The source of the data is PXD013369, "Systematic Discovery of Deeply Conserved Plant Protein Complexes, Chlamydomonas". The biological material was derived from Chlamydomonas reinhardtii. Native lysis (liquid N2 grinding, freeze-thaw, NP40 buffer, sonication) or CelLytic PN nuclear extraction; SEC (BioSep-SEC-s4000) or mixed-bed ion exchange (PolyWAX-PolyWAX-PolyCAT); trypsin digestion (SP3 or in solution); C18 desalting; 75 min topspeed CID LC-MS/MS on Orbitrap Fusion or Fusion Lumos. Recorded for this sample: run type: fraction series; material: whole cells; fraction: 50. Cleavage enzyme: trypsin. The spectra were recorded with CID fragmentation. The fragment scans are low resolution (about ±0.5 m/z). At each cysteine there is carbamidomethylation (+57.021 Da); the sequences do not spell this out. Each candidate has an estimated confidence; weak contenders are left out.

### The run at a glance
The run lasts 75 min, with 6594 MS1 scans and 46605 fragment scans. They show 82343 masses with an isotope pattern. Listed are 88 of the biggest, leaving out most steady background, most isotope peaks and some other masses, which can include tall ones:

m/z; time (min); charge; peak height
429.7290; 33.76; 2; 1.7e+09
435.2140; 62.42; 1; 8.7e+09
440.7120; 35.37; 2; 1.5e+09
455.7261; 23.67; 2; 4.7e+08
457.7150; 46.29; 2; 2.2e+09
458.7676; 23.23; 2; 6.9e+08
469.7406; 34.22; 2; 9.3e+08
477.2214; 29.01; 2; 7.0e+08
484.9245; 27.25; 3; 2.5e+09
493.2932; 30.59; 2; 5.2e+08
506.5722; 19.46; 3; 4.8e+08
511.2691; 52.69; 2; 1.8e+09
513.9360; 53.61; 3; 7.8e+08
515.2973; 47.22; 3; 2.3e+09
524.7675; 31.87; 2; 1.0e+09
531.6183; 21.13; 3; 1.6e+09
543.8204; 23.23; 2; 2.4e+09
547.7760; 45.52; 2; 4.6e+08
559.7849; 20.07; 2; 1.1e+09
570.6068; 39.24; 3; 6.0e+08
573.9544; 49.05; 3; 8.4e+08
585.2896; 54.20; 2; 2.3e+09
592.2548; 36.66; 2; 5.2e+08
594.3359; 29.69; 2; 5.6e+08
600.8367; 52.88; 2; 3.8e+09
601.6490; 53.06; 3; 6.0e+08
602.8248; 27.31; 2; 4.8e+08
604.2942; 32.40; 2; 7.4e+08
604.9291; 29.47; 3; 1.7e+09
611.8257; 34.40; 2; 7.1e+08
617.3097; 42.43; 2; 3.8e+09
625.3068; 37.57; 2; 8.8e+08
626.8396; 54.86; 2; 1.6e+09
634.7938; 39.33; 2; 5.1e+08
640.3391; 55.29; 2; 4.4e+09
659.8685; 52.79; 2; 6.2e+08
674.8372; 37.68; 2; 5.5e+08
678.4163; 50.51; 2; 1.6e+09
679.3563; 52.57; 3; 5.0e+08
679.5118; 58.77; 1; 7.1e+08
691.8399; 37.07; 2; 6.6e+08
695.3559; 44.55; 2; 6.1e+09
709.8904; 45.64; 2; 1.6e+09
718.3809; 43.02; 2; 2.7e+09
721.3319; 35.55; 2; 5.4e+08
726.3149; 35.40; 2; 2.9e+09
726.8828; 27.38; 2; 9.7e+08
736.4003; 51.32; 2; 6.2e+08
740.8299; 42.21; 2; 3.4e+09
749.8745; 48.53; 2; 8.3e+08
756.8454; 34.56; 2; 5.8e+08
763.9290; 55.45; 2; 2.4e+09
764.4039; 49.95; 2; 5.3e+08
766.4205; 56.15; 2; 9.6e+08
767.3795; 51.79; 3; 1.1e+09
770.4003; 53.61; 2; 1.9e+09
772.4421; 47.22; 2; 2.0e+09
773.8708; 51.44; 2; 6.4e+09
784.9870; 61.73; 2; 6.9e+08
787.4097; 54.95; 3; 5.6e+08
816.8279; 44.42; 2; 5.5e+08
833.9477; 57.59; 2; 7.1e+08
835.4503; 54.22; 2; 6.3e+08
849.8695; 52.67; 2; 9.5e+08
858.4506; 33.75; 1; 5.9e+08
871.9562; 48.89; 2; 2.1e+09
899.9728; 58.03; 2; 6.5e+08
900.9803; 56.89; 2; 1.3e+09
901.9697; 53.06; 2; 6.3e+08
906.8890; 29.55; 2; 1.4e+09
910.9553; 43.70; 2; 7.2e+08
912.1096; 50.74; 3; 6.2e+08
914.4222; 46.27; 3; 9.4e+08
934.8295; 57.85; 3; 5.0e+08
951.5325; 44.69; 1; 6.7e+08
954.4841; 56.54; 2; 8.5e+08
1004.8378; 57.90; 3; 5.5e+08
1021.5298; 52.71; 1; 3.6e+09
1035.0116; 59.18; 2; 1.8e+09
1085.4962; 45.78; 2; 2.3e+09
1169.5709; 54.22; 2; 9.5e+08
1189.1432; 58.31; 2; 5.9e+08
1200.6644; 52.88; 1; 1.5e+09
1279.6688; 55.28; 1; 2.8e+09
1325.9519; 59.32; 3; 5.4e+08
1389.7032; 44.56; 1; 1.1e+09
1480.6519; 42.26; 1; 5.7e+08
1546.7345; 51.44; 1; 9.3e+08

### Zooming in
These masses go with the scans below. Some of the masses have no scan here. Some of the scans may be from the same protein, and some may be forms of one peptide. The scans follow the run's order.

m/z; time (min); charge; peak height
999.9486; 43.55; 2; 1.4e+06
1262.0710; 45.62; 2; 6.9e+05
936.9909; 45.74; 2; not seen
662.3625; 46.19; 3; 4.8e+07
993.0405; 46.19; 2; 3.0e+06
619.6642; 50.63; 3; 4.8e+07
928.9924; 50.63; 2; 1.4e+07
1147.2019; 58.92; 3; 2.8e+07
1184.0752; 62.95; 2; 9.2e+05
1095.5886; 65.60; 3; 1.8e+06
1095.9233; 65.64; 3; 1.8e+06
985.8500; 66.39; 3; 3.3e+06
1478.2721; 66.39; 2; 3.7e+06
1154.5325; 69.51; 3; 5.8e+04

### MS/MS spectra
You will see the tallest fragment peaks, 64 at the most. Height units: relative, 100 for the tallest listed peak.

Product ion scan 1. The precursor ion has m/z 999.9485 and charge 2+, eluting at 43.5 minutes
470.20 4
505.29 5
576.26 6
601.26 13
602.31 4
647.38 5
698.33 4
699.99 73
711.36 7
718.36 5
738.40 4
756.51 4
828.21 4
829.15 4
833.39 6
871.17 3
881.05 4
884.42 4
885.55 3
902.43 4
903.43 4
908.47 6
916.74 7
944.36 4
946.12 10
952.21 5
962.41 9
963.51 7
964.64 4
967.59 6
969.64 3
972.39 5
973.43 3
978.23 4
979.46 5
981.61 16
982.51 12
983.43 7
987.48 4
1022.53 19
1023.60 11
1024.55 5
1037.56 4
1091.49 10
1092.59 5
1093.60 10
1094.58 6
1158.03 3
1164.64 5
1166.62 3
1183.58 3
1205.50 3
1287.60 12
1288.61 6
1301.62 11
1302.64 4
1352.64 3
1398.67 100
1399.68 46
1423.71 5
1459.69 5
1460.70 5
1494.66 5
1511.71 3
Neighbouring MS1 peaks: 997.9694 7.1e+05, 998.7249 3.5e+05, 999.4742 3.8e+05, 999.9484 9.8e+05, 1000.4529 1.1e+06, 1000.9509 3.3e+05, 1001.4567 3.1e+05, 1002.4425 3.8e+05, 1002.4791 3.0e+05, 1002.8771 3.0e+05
Peak annotations: [(470.20, "b5-H2O"), (505.29, "y5"), (576.26, "y6"), (601.26, "b6"), (602.31, "b6+i"), (647.38, "y7"), (698.33, "b7"), (699.99, "y14^2"), (718.36, "y8"), (756.51, "y15^2"), (833.39, "y9"), (908.47, "b9"), (944.36, "y10-H2O"), (962.41, "y10"), (1037.56, "b10"), (1091.49, "y11"), (1092.59, "y11+i"), (1166.62, "b11"), (1301.62, "y13"), (1302.64, "y13+i"), (1352.64, "b13"), (1398.67, "y14"), (1399.68, "y14+i"), (1423.71, "b14"), (1494.66, "b15"), (1511.71, "y15")]
Top hit: AADDDLPPLEEDAAAGEGSR
Confidence: 0.99
From: Histidine kinase/HSP90-like ATPase domain-containing protein (CHLRE_09g386750v5, A8J1U1)

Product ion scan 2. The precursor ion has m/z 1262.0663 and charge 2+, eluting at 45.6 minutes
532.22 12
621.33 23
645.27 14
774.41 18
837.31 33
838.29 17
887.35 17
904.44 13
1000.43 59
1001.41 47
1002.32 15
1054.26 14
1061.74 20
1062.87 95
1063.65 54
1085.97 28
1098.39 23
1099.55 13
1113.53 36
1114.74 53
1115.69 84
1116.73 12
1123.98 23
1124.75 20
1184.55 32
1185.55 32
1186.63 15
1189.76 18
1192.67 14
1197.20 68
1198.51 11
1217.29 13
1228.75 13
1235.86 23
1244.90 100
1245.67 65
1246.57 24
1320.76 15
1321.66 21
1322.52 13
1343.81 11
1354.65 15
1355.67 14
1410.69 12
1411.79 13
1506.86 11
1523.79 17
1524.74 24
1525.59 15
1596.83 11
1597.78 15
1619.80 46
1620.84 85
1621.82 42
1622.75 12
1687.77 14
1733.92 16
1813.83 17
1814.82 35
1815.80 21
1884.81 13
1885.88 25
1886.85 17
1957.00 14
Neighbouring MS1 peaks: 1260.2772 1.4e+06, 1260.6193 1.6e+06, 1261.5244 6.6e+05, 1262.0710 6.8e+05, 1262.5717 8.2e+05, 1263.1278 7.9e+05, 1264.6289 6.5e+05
Peak annotations: [(621.33, "y5 or b7-H2O"), (837.31, "y7"), (838.29, "y7+i"), (1000.43, "y8"), (1001.41, "y8+i"), (1062.87, "y21^2"), (1098.39, "b12"), (1099.55, "b12+i"), (1113.53, "y9"), (1184.55, "y10"), (1321.66, "b15-H2O"), (1322.52, "b15-H2O+i"), (1354.65, "y12"), (1355.67, "y12+i"), (1410.69, "b16"), (1411.79, "b16+i"), (1523.79, "b17"), (1596.83, "y15"), (1813.83, "y17"), (1884.81, "y18"), (1885.88, "b20-NH3"), (1886.85, "b20-NH3+i")]
Top hit: VNDAPAAAGCGNAVAALYTDNTCAR
Confidence: 0.90
From: Pherophorin domain-containing protein (CHLRE_03g192250v5, A0A2K3DYH1)

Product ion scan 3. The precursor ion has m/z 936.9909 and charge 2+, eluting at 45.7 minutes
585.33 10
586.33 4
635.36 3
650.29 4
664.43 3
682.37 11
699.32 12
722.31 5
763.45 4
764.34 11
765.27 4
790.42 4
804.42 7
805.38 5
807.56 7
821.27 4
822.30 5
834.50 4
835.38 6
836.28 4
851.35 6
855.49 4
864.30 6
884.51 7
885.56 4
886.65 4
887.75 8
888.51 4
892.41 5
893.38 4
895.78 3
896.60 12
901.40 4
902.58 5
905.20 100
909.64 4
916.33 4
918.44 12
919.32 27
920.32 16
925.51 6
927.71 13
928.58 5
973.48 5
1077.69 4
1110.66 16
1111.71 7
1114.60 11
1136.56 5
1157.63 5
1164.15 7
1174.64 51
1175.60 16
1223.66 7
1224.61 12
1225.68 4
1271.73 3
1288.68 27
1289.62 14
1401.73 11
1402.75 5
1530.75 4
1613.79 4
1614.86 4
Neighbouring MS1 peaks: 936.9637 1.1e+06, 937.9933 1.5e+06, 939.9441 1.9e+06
Peak annotations: [(585.33, "b5"), (586.33, "b5+i"), (650.29, "y5"), (682.37, "b6-NH3"), (699.32, "b6"), (763.45, "y6"), (834.50, "y7"), (925.51, "b8"), (1077.69, "y9"), (1110.66, "b10"), (1111.71, "b10+i"), (1157.63, "y10-NH3"), (1174.64, "y10"), (1175.60, "y10+i"), (1223.66, "b11"), (1288.68, "y11"), (1289.62, "y11+i"), (1401.73, "y12"), (1402.75, "y12+i"), (1530.75, "y13"), (1613.79, "b14"), (1614.86, "b14+i")]
Top hit: KTLEINPENAIM[Oxidation]NELK
Confidence: 0.99
From: Histidine kinase/HSP90-like ATPase domain-containing protein (CHLRE_09g386750v5, A8J1U1)

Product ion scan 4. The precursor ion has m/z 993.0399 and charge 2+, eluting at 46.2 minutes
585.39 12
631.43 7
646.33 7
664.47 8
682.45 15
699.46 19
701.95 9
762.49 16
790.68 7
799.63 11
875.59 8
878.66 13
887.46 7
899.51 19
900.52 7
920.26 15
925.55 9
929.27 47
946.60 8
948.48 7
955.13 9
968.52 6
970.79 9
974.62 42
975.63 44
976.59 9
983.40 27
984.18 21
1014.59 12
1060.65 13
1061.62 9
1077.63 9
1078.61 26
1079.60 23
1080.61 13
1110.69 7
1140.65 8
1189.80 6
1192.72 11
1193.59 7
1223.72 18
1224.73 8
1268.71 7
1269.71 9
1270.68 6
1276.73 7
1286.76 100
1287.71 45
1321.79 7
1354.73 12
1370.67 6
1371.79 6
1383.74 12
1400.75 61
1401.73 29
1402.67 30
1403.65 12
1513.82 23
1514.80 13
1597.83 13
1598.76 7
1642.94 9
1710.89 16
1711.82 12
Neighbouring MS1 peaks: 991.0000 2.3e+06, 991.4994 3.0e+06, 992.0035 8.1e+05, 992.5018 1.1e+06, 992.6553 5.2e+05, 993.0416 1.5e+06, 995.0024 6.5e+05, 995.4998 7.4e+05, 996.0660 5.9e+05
Relative to scan 3, the neutral mass is about 112.10 Da heavier. Recurring here: that scan's b5, b6, b8, b10 and b11. Moved by the same mass: that scan's y5 to 762.49 (y6 here), y6 to 875.59 (y7 here), y7 to 946.60 (y8 here), y9 to 1189.80 (y10 here), y10 to 1286.76 (y11 here).
Peak annotations: [(585.39, "b5"), (631.43, "y5"), (682.45, "b6-NH3"), (699.46, "b6"), (762.49, "y6"), (799.63, "b14^2"), (875.59, "y7"), (878.66, "y15^2"), (920.26, "b16^2 or y16-H2O^2"), (925.55, "b8"), (929.27, "y16^2"), (946.60, "y8"), (1060.65, "y9"), (1061.62, "y9+i"), (1110.69, "b10"), (1189.80, "y10"), (1223.72, "b11"), (1224.73, "b11+i"), (1268.71, "y11-H2O"), (1269.71, "y11-NH3"), (1270.68, "y11-NH3+i"), (1286.76, "y11"), (1287.71, "y11+i"), (1354.73, "b12"), (1383.74, "y12-NH3"), (1400.75, "y12"), (1401.73, "y12+i"), (1513.82, "y13"), (1514.80, "y13+i"), (1597.83, "b14"), (1598.76, "b14+i"), (1642.94, "y14"), (1710.89, "b15"), (1711.82, "b15+i")]
Top hit: KTLEINPENAIMNELKK
Confidence: 0.99
From: Histidine kinase/HSP90-like ATPase domain-containing protein (CHLRE_09g386750v5, A8J1U1)

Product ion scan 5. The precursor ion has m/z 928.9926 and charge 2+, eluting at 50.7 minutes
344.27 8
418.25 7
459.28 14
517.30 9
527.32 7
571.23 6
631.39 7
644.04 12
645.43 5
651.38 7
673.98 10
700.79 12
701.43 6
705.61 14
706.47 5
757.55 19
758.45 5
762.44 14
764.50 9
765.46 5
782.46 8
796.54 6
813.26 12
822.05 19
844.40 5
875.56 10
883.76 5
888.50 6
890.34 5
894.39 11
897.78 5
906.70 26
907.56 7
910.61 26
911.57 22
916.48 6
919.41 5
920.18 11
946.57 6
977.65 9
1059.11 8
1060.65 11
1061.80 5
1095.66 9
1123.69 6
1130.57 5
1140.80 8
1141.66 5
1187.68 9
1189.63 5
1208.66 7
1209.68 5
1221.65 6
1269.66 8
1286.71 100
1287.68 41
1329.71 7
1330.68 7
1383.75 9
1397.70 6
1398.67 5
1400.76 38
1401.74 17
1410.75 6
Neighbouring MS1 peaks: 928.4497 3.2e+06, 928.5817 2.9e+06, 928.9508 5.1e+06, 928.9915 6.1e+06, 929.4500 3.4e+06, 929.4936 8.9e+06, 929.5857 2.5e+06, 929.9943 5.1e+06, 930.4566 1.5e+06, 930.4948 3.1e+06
Relative to scan 4, the neutral mass is about 128.09 Da lighter. The peaks in common include scan 4's y5, y6, y7, y8, y9, y10, y11 and y12. Shifted by that mass: scan 4's b6 to 571.23 (b5 here), b11 to 1095.66 (b10 here).
Peak annotations: [(344.27, "b3"), (517.30, "y4"), (571.23, "b5"), (631.39, "y5"), (644.04, "y11^2"), (651.38, "b6-NH3"), (700.79, "y12^2"), (757.55, "y13^2"), (762.44, "y6"), (822.05, "y14^2"), (875.56, "y7"), (894.39, "b8-NH3"), (920.18, "prec-H2O^2"), (946.57, "y8"), (1060.65, "y9"), (1061.80, "y9+i"), (1095.66, "b10"), (1189.63, "y10"), (1208.66, "b11-H2O"), (1269.66, "y11-NH3"), (1286.71, "y11"), (1287.68, "y11+i"), (1383.75, "y12-NH3"), (1400.76, "y12"), (1401.74, "y12+i")]
Top hit: TLEINPENAIMNELKK
Confidence: 0.99
From: Histidine kinase/HSP90-like ATPase domain-containing protein (CHLRE_09g386750v5, A8J1U1)

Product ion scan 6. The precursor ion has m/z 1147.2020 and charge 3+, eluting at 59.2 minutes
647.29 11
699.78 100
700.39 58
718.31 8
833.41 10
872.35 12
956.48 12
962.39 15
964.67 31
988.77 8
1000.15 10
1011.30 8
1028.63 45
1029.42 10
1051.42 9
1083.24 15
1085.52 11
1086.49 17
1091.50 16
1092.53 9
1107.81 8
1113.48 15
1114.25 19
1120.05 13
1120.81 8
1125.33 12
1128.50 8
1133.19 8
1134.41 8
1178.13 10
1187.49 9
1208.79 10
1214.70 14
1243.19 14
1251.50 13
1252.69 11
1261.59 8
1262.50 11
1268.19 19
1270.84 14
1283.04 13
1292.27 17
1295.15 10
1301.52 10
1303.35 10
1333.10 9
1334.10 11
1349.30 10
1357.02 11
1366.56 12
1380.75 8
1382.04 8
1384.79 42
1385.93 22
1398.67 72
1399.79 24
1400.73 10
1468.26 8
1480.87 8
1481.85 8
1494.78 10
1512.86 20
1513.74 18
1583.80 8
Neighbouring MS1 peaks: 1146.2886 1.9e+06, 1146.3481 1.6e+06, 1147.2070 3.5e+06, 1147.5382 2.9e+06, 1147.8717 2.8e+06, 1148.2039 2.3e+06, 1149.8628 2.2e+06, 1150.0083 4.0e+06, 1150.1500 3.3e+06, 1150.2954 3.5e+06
Compared with scan 1, this peptide measures about 1440.70 Da heavier. Shared peaks include scan 1's y7, y8, y9, y10, y11, y13, y14 and y14^2.
Peak annotations: [(647.29, "y7"), (699.78, "y14^2"), (718.31, "y8"), (833.41, "y9"), (956.48, "b9"), (962.39, "y10"), (964.67, "y19^2"), (1000.15, "y20^2"), (1028.63, "y21^2"), (1091.50, "y11"), (1092.53, "y11+i"), (1113.48, "y23^2"), (1178.13, "y24^2"), (1214.70, "b11"), (1292.27, "y26^2"), (1301.52, "y13"), (1357.02, "y27^2"), (1380.75, "y14-H2O"), (1384.79, "b13"), (1385.93, "b13+i"), (1398.67, "y14"), (1399.79, "y14+i"), (1468.26, "b29^2"), (1494.78, "b15-H2O or y15-NH3"), (1512.86, "b15"), (1513.74, "b15+i"), (1583.80, "b16")]
Top hit: LGLSIDEEVEEGLGAADDDLPPLEEDAAAGEGSR
Confidence: 0.90
From: Histidine kinase/HSP90-like ATPase domain-containing protein (CHLRE_09g386750v5, A8J1U1)

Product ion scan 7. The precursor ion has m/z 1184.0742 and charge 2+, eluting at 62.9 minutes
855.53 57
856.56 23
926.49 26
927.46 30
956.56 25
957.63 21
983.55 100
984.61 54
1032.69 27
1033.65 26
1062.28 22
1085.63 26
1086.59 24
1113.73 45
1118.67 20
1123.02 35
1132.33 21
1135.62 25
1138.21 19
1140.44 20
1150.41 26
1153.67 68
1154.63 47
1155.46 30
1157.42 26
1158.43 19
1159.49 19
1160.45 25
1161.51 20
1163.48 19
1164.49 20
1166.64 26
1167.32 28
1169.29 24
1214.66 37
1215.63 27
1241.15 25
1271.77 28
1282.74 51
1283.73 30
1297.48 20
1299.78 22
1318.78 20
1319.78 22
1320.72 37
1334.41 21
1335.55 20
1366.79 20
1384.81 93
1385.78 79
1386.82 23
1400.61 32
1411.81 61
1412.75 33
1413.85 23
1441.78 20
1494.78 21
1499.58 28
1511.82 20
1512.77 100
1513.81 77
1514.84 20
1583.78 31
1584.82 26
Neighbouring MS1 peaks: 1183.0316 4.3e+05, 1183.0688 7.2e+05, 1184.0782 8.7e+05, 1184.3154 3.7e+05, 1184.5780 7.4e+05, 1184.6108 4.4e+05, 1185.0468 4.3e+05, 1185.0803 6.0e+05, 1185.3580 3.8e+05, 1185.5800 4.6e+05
Against scan 6, this peptide measures about 1072.45 Da lighter. Shared peaks include scan 6's b9, b11, b13, b15 and b16.
Peak annotations: [(855.53, "y8"), (856.56, "y8+i"), (926.49, "y9"), (956.56, "b9"), (983.55, "y10"), (984.61, "y10+i"), (1085.63, "b10"), (1135.62, "y12-H2O"), (1153.67, "y12"), (1154.63, "y12+i"), (1214.66, "b11"), (1215.63, "b11+i"), (1271.77, "b12"), (1282.74, "y13"), (1283.73, "y13+i"), (1366.79, "b13-H2O"), (1384.81, "b13"), (1385.78, "b13+i"), (1411.81, "y14"), (1412.75, "y14+i"), (1441.78, "b14"), (1494.78, "b15-H2O"), (1512.77, "b15"), (1513.81, "b15+i"), (1583.78, "b16"), (1584.82, "b16+i")]
Top hit: LGLSIDEEVEEGLGAADDDLPPL
Confidence: 0.90
From: Histidine kinase/HSP90-like ATPase domain-containing protein (CHLRE_09g386750v5, A8J1U1)

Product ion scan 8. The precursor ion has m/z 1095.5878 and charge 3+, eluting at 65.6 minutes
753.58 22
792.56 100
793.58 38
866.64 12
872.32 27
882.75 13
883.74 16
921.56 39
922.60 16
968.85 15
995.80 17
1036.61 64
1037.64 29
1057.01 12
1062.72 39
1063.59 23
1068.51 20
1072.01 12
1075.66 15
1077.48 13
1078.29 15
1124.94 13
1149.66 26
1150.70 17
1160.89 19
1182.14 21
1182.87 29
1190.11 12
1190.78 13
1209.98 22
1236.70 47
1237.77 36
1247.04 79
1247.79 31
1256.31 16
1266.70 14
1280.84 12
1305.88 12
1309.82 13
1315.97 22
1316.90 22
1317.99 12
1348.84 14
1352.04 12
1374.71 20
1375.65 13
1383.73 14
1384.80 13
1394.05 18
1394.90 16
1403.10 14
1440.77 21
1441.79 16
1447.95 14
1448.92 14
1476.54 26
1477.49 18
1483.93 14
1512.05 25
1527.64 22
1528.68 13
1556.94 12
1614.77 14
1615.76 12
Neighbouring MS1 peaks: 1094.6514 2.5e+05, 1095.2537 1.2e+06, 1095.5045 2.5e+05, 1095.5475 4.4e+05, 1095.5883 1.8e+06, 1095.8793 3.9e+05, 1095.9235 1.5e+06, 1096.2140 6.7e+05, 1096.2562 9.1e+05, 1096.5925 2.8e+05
Peak annotations: [(792.56, "y7"), (793.58, "y7+i"), (882.75, "b8"), (921.56, "y8"), (995.80, "b9"), (1036.61, "y9"), (1037.64, "y9+i"), (1062.72, "y20-H2O^2"), (1068.51, "b20^2"), (1124.94, "b21^2"), (1149.66, "y10"), (1150.70, "y10+i"), (1236.70, "y11"), (1237.77, "y11+i"), (1247.04, "b23^2"), (1383.73, "y12"), (1384.80, "y12+i"), (1403.10, "b26^2"), (1440.77, "y13"), (1441.79, "y13+i"), (1476.54, "b27^2"), (1512.05, "b28^2"), (1556.94, "b14"), (1614.77, "y15"), (1615.76, "y15+i")]
Top hit: TVKDLVLLLFETALLSSGFSLDEPNTFASR isolated at M+1
Confidence: 0.99
From: Histidine kinase/HSP90-like ATPase domain-containing protein (CHLRE_09g386750v5, A8J1U1)

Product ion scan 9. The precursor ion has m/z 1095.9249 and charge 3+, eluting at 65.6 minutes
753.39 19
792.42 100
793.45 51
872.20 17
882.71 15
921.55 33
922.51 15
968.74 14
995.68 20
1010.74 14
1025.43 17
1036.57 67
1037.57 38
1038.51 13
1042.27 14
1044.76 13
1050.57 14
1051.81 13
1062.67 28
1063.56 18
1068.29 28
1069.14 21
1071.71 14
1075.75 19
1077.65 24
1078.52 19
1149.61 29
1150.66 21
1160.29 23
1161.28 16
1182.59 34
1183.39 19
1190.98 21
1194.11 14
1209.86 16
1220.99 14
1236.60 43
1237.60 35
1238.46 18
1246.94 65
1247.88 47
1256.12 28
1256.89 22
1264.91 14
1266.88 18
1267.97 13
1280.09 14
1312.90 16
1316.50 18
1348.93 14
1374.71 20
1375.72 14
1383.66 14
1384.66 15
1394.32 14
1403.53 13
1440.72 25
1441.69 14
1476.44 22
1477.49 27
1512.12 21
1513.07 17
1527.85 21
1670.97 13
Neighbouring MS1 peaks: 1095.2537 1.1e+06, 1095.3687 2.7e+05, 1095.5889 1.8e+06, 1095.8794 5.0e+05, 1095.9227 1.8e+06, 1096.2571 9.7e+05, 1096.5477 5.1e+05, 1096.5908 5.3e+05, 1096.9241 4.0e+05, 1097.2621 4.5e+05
Peak annotations: [(792.42, "y7"), (793.45, "y7+i"), (882.71, "b8"), (921.55, "y8"), (995.68, "b9"), (1036.57, "y9"), (1037.57, "y9+i"), (1068.29, "b20^2"), (1071.71, "y20^2"), (1149.61, "y10"), (1150.66, "y10+i"), (1182.59, "b22^2"), (1236.60, "y11"), (1237.60, "y11+i"), (1246.94, "b23^2"), (1383.66, "y12"), (1384.66, "y12+i"), (1440.72, "y13"), (1441.69, "y13+i"), (1476.44, "b27^2"), (1512.12, "b28^2"), (1527.85, "y14")]
Top hit: TVKDLVLLLFETALLSSGFSLDEPNTFASR isolated at M+2
Confidence: 0.90
From: Histidine kinase/HSP90-like ATPase domain-containing protein (CHLRE_09g386750v5, A8J1U1)

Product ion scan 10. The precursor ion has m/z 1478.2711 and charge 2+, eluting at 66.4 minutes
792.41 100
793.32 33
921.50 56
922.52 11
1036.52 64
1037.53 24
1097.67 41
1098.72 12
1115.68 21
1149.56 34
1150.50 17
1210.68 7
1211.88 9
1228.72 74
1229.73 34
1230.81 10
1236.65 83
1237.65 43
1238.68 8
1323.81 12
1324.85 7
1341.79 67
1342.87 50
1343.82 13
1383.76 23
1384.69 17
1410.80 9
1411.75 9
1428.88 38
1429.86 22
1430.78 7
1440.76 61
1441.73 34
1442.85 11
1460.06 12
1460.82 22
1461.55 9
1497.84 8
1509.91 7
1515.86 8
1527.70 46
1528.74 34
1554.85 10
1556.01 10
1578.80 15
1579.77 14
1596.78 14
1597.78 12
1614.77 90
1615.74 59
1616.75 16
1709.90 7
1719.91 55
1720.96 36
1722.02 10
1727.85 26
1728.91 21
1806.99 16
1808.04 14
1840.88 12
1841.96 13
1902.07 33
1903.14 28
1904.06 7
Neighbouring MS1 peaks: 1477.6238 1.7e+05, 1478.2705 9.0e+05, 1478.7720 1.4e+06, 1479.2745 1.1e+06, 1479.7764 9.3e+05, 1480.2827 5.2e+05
Peak annotations: [(792.41, "y7"), (793.32, "y7+i"), (921.50, "y8"), (922.52, "y8+i"), (1036.52, "y9"), (1037.53, "y9+i"), (1097.67, "b10-H2O"), (1098.72, "b10-H2O+i"), (1115.68, "b10"), (1149.56, "y10"), (1150.50, "y10+i"), (1210.68, "b11-H2O"), (1228.72, "b11"), (1229.73, "b11+i"), (1236.65, "y11"), (1237.65, "y11+i"), (1323.81, "b12-H2O"), (1324.85, "b12-H2O+i"), (1341.79, "b12"), (1342.87, "b12+i"), (1383.76, "y12"), (1384.69, "y12+i"), (1410.80, "b13-H2O"), (1411.75, "b13-H2O+i"), (1428.88, "b13"), (1429.86, "b13+i"), (1440.76, "y13"), (1441.73, "y13+i"), (1497.84, "b14-H2O"), (1509.91, "y14-H2O"), (1515.86, "b14"), (1527.70, "y14"), (1528.74, "y14+i"), (1554.85, "b15-H2O"), (1556.01, "b15-H2O+i"), (1596.78, "y15-H2O"), (1614.77, "y15"), (1615.74, "y15+i"), (1709.90, "y16-H2O"), (1719.91, "b16"), (1720.96, "b16+i"), (1727.85, "y16"), (1728.91, "y16+i"), (1806.99, "b17"), (1808.04, "b17+i"), (1840.88, "y17"), (1841.96, "y17+i"), (1902.07, "b18-H2O"), (1903.14, "b18-H2O+i")]
Top hit: DLVLLLFETALLSSGFSLDEPNTFASR
Confidence: 0.90
From: Histidine kinase/HSP90-like ATPase domain-containing protein (CHLRE_09g386750v5, A8J1U1)

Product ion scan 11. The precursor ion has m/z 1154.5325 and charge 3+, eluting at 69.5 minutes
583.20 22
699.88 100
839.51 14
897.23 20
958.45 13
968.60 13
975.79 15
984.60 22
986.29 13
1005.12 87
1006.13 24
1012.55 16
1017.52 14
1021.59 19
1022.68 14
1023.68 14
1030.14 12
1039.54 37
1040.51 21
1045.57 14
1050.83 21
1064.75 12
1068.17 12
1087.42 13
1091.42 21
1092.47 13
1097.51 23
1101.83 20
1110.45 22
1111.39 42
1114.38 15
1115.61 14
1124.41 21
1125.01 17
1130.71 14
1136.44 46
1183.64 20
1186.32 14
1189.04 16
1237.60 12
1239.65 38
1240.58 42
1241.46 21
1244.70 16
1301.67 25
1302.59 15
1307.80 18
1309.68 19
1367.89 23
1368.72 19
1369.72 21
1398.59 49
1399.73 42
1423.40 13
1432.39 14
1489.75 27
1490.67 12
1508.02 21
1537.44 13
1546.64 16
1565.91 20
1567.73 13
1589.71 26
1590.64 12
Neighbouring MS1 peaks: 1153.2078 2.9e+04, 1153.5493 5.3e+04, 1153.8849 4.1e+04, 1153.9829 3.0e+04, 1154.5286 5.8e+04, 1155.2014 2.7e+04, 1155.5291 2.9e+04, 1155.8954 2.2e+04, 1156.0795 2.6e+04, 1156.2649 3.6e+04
Peak annotations: [(699.88, "y14^2"), (975.79, "y19^2 or b19^2"), (1039.54, "y21^2"), (1091.42, "y11"), (1092.47, "y11+i"), (1124.41, "y23^2"), (1186.32, "b23^2"), (1189.04, "y24^2"), (1301.67, "y13"), (1302.59, "y13+i"), (1367.89, "y27^2"), (1398.59, "y14"), (1399.73, "y14+i"), (1432.39, "y28^2"), (1489.75, "y29^2"), (1508.02, "b30^2"), (1546.64, "y30^2"), (1589.71, "y31^2")]
Top hit: LGLSIDEEVEEGLGAADDDLPPLEEDAAAGEGSR, carrying a sodium ion in place of a proton (+21.982 Da) at an undetermined site
Confidence: 0.40
Alternative assignments: anything else, 0.60
From: Histidine kinase/HSP90-like ATPase domain-containing protein (CHLRE_09g386750v5, A8J1U1), if the peptide is right

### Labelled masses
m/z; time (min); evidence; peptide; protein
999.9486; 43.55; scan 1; AADDDLPPLEEDAAAGEGSR; Histidine kinase/HSP90-like ATPase domain-containing protein (A8J1U1)
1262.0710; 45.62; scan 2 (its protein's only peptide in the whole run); VNDAPAAAGCGNAVAALYTDNTCAR; Pherophorin domain-containing protein (A0A2K3DYH1) (rests on one peptide)
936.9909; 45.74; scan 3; KTLEINPENAIM[Oxidation]NELK; Histidine kinase/HSP90-like ATPase domain-containing protein (A8J1U1)
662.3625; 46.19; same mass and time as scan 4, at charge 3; KTLEINPENAIMNELKK; Histidine kinase/HSP90-like ATPase domain-containing protein (A8J1U1)
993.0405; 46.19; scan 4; KTLEINPENAIMNELKK; Histidine kinase/HSP90-like ATPase domain-containing protein (A8J1U1)
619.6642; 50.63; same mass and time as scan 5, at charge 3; TLEINPENAIMNELKK; Histidine kinase/HSP90-like ATPase domain-containing protein (A8J1U1)
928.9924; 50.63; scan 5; TLEINPENAIMNELKK; Histidine kinase/HSP90-like ATPase domain-containing protein (A8J1U1)
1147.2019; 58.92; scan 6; LGLSIDEEVEEGLGAADDDLPPLEEDAAAGEGSR; Histidine kinase/HSP90-like ATPase domain-containing protein (A8J1U1)
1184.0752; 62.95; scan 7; LGLSIDEEVEEGLGAADDDLPPL; Histidine kinase/HSP90-like ATPase domain-containing protein (A8J1U1)
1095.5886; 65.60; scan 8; TVKDLVLLLFETALLSSGFSLDEPNTFASR isolated at M+1; Histidine kinase/HSP90-like ATPase domain-containing protein (A8J1U1)
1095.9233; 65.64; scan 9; TVKDLVLLLFETALLSSGFSLDEPNTFASR isolated at M+2; Histidine kinase/HSP90-like ATPase domain-containing protein (A8J1U1)
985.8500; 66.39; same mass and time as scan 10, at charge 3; DLVLLLFETALLSSGFSLDEPNTFASR; Histidine kinase/HSP90-like ATPase domain-containing protein (A8J1U1)
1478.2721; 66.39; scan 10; DLVLLLFETALLSSGFSLDEPNTFASR; Histidine kinase/HSP90-like ATPase domain-containing protein (A8J1U1)
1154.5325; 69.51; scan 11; LGLSIDEEVEEGLGAADDDLPPLEEDAAAGEGSR plus a sodium ion in place of a proton (+21.982 Da), site not determined (only a guess); Histidine kinase/HSP90-like ATPase domain-containing protein (A8J1U1), if the peptide is right

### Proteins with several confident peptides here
- Scans 1, 3, 4, 5, 6, 7, 8, 9 and 10: 8 peptides of Histidine kinase/HSP90-like ATPase domain-containing protein (CHLRE_09g386750v5, A8J1U1). These scans cover residues 605-621, 631-660 and 667-700 of its 705 residues. Scan 11 may belong here too.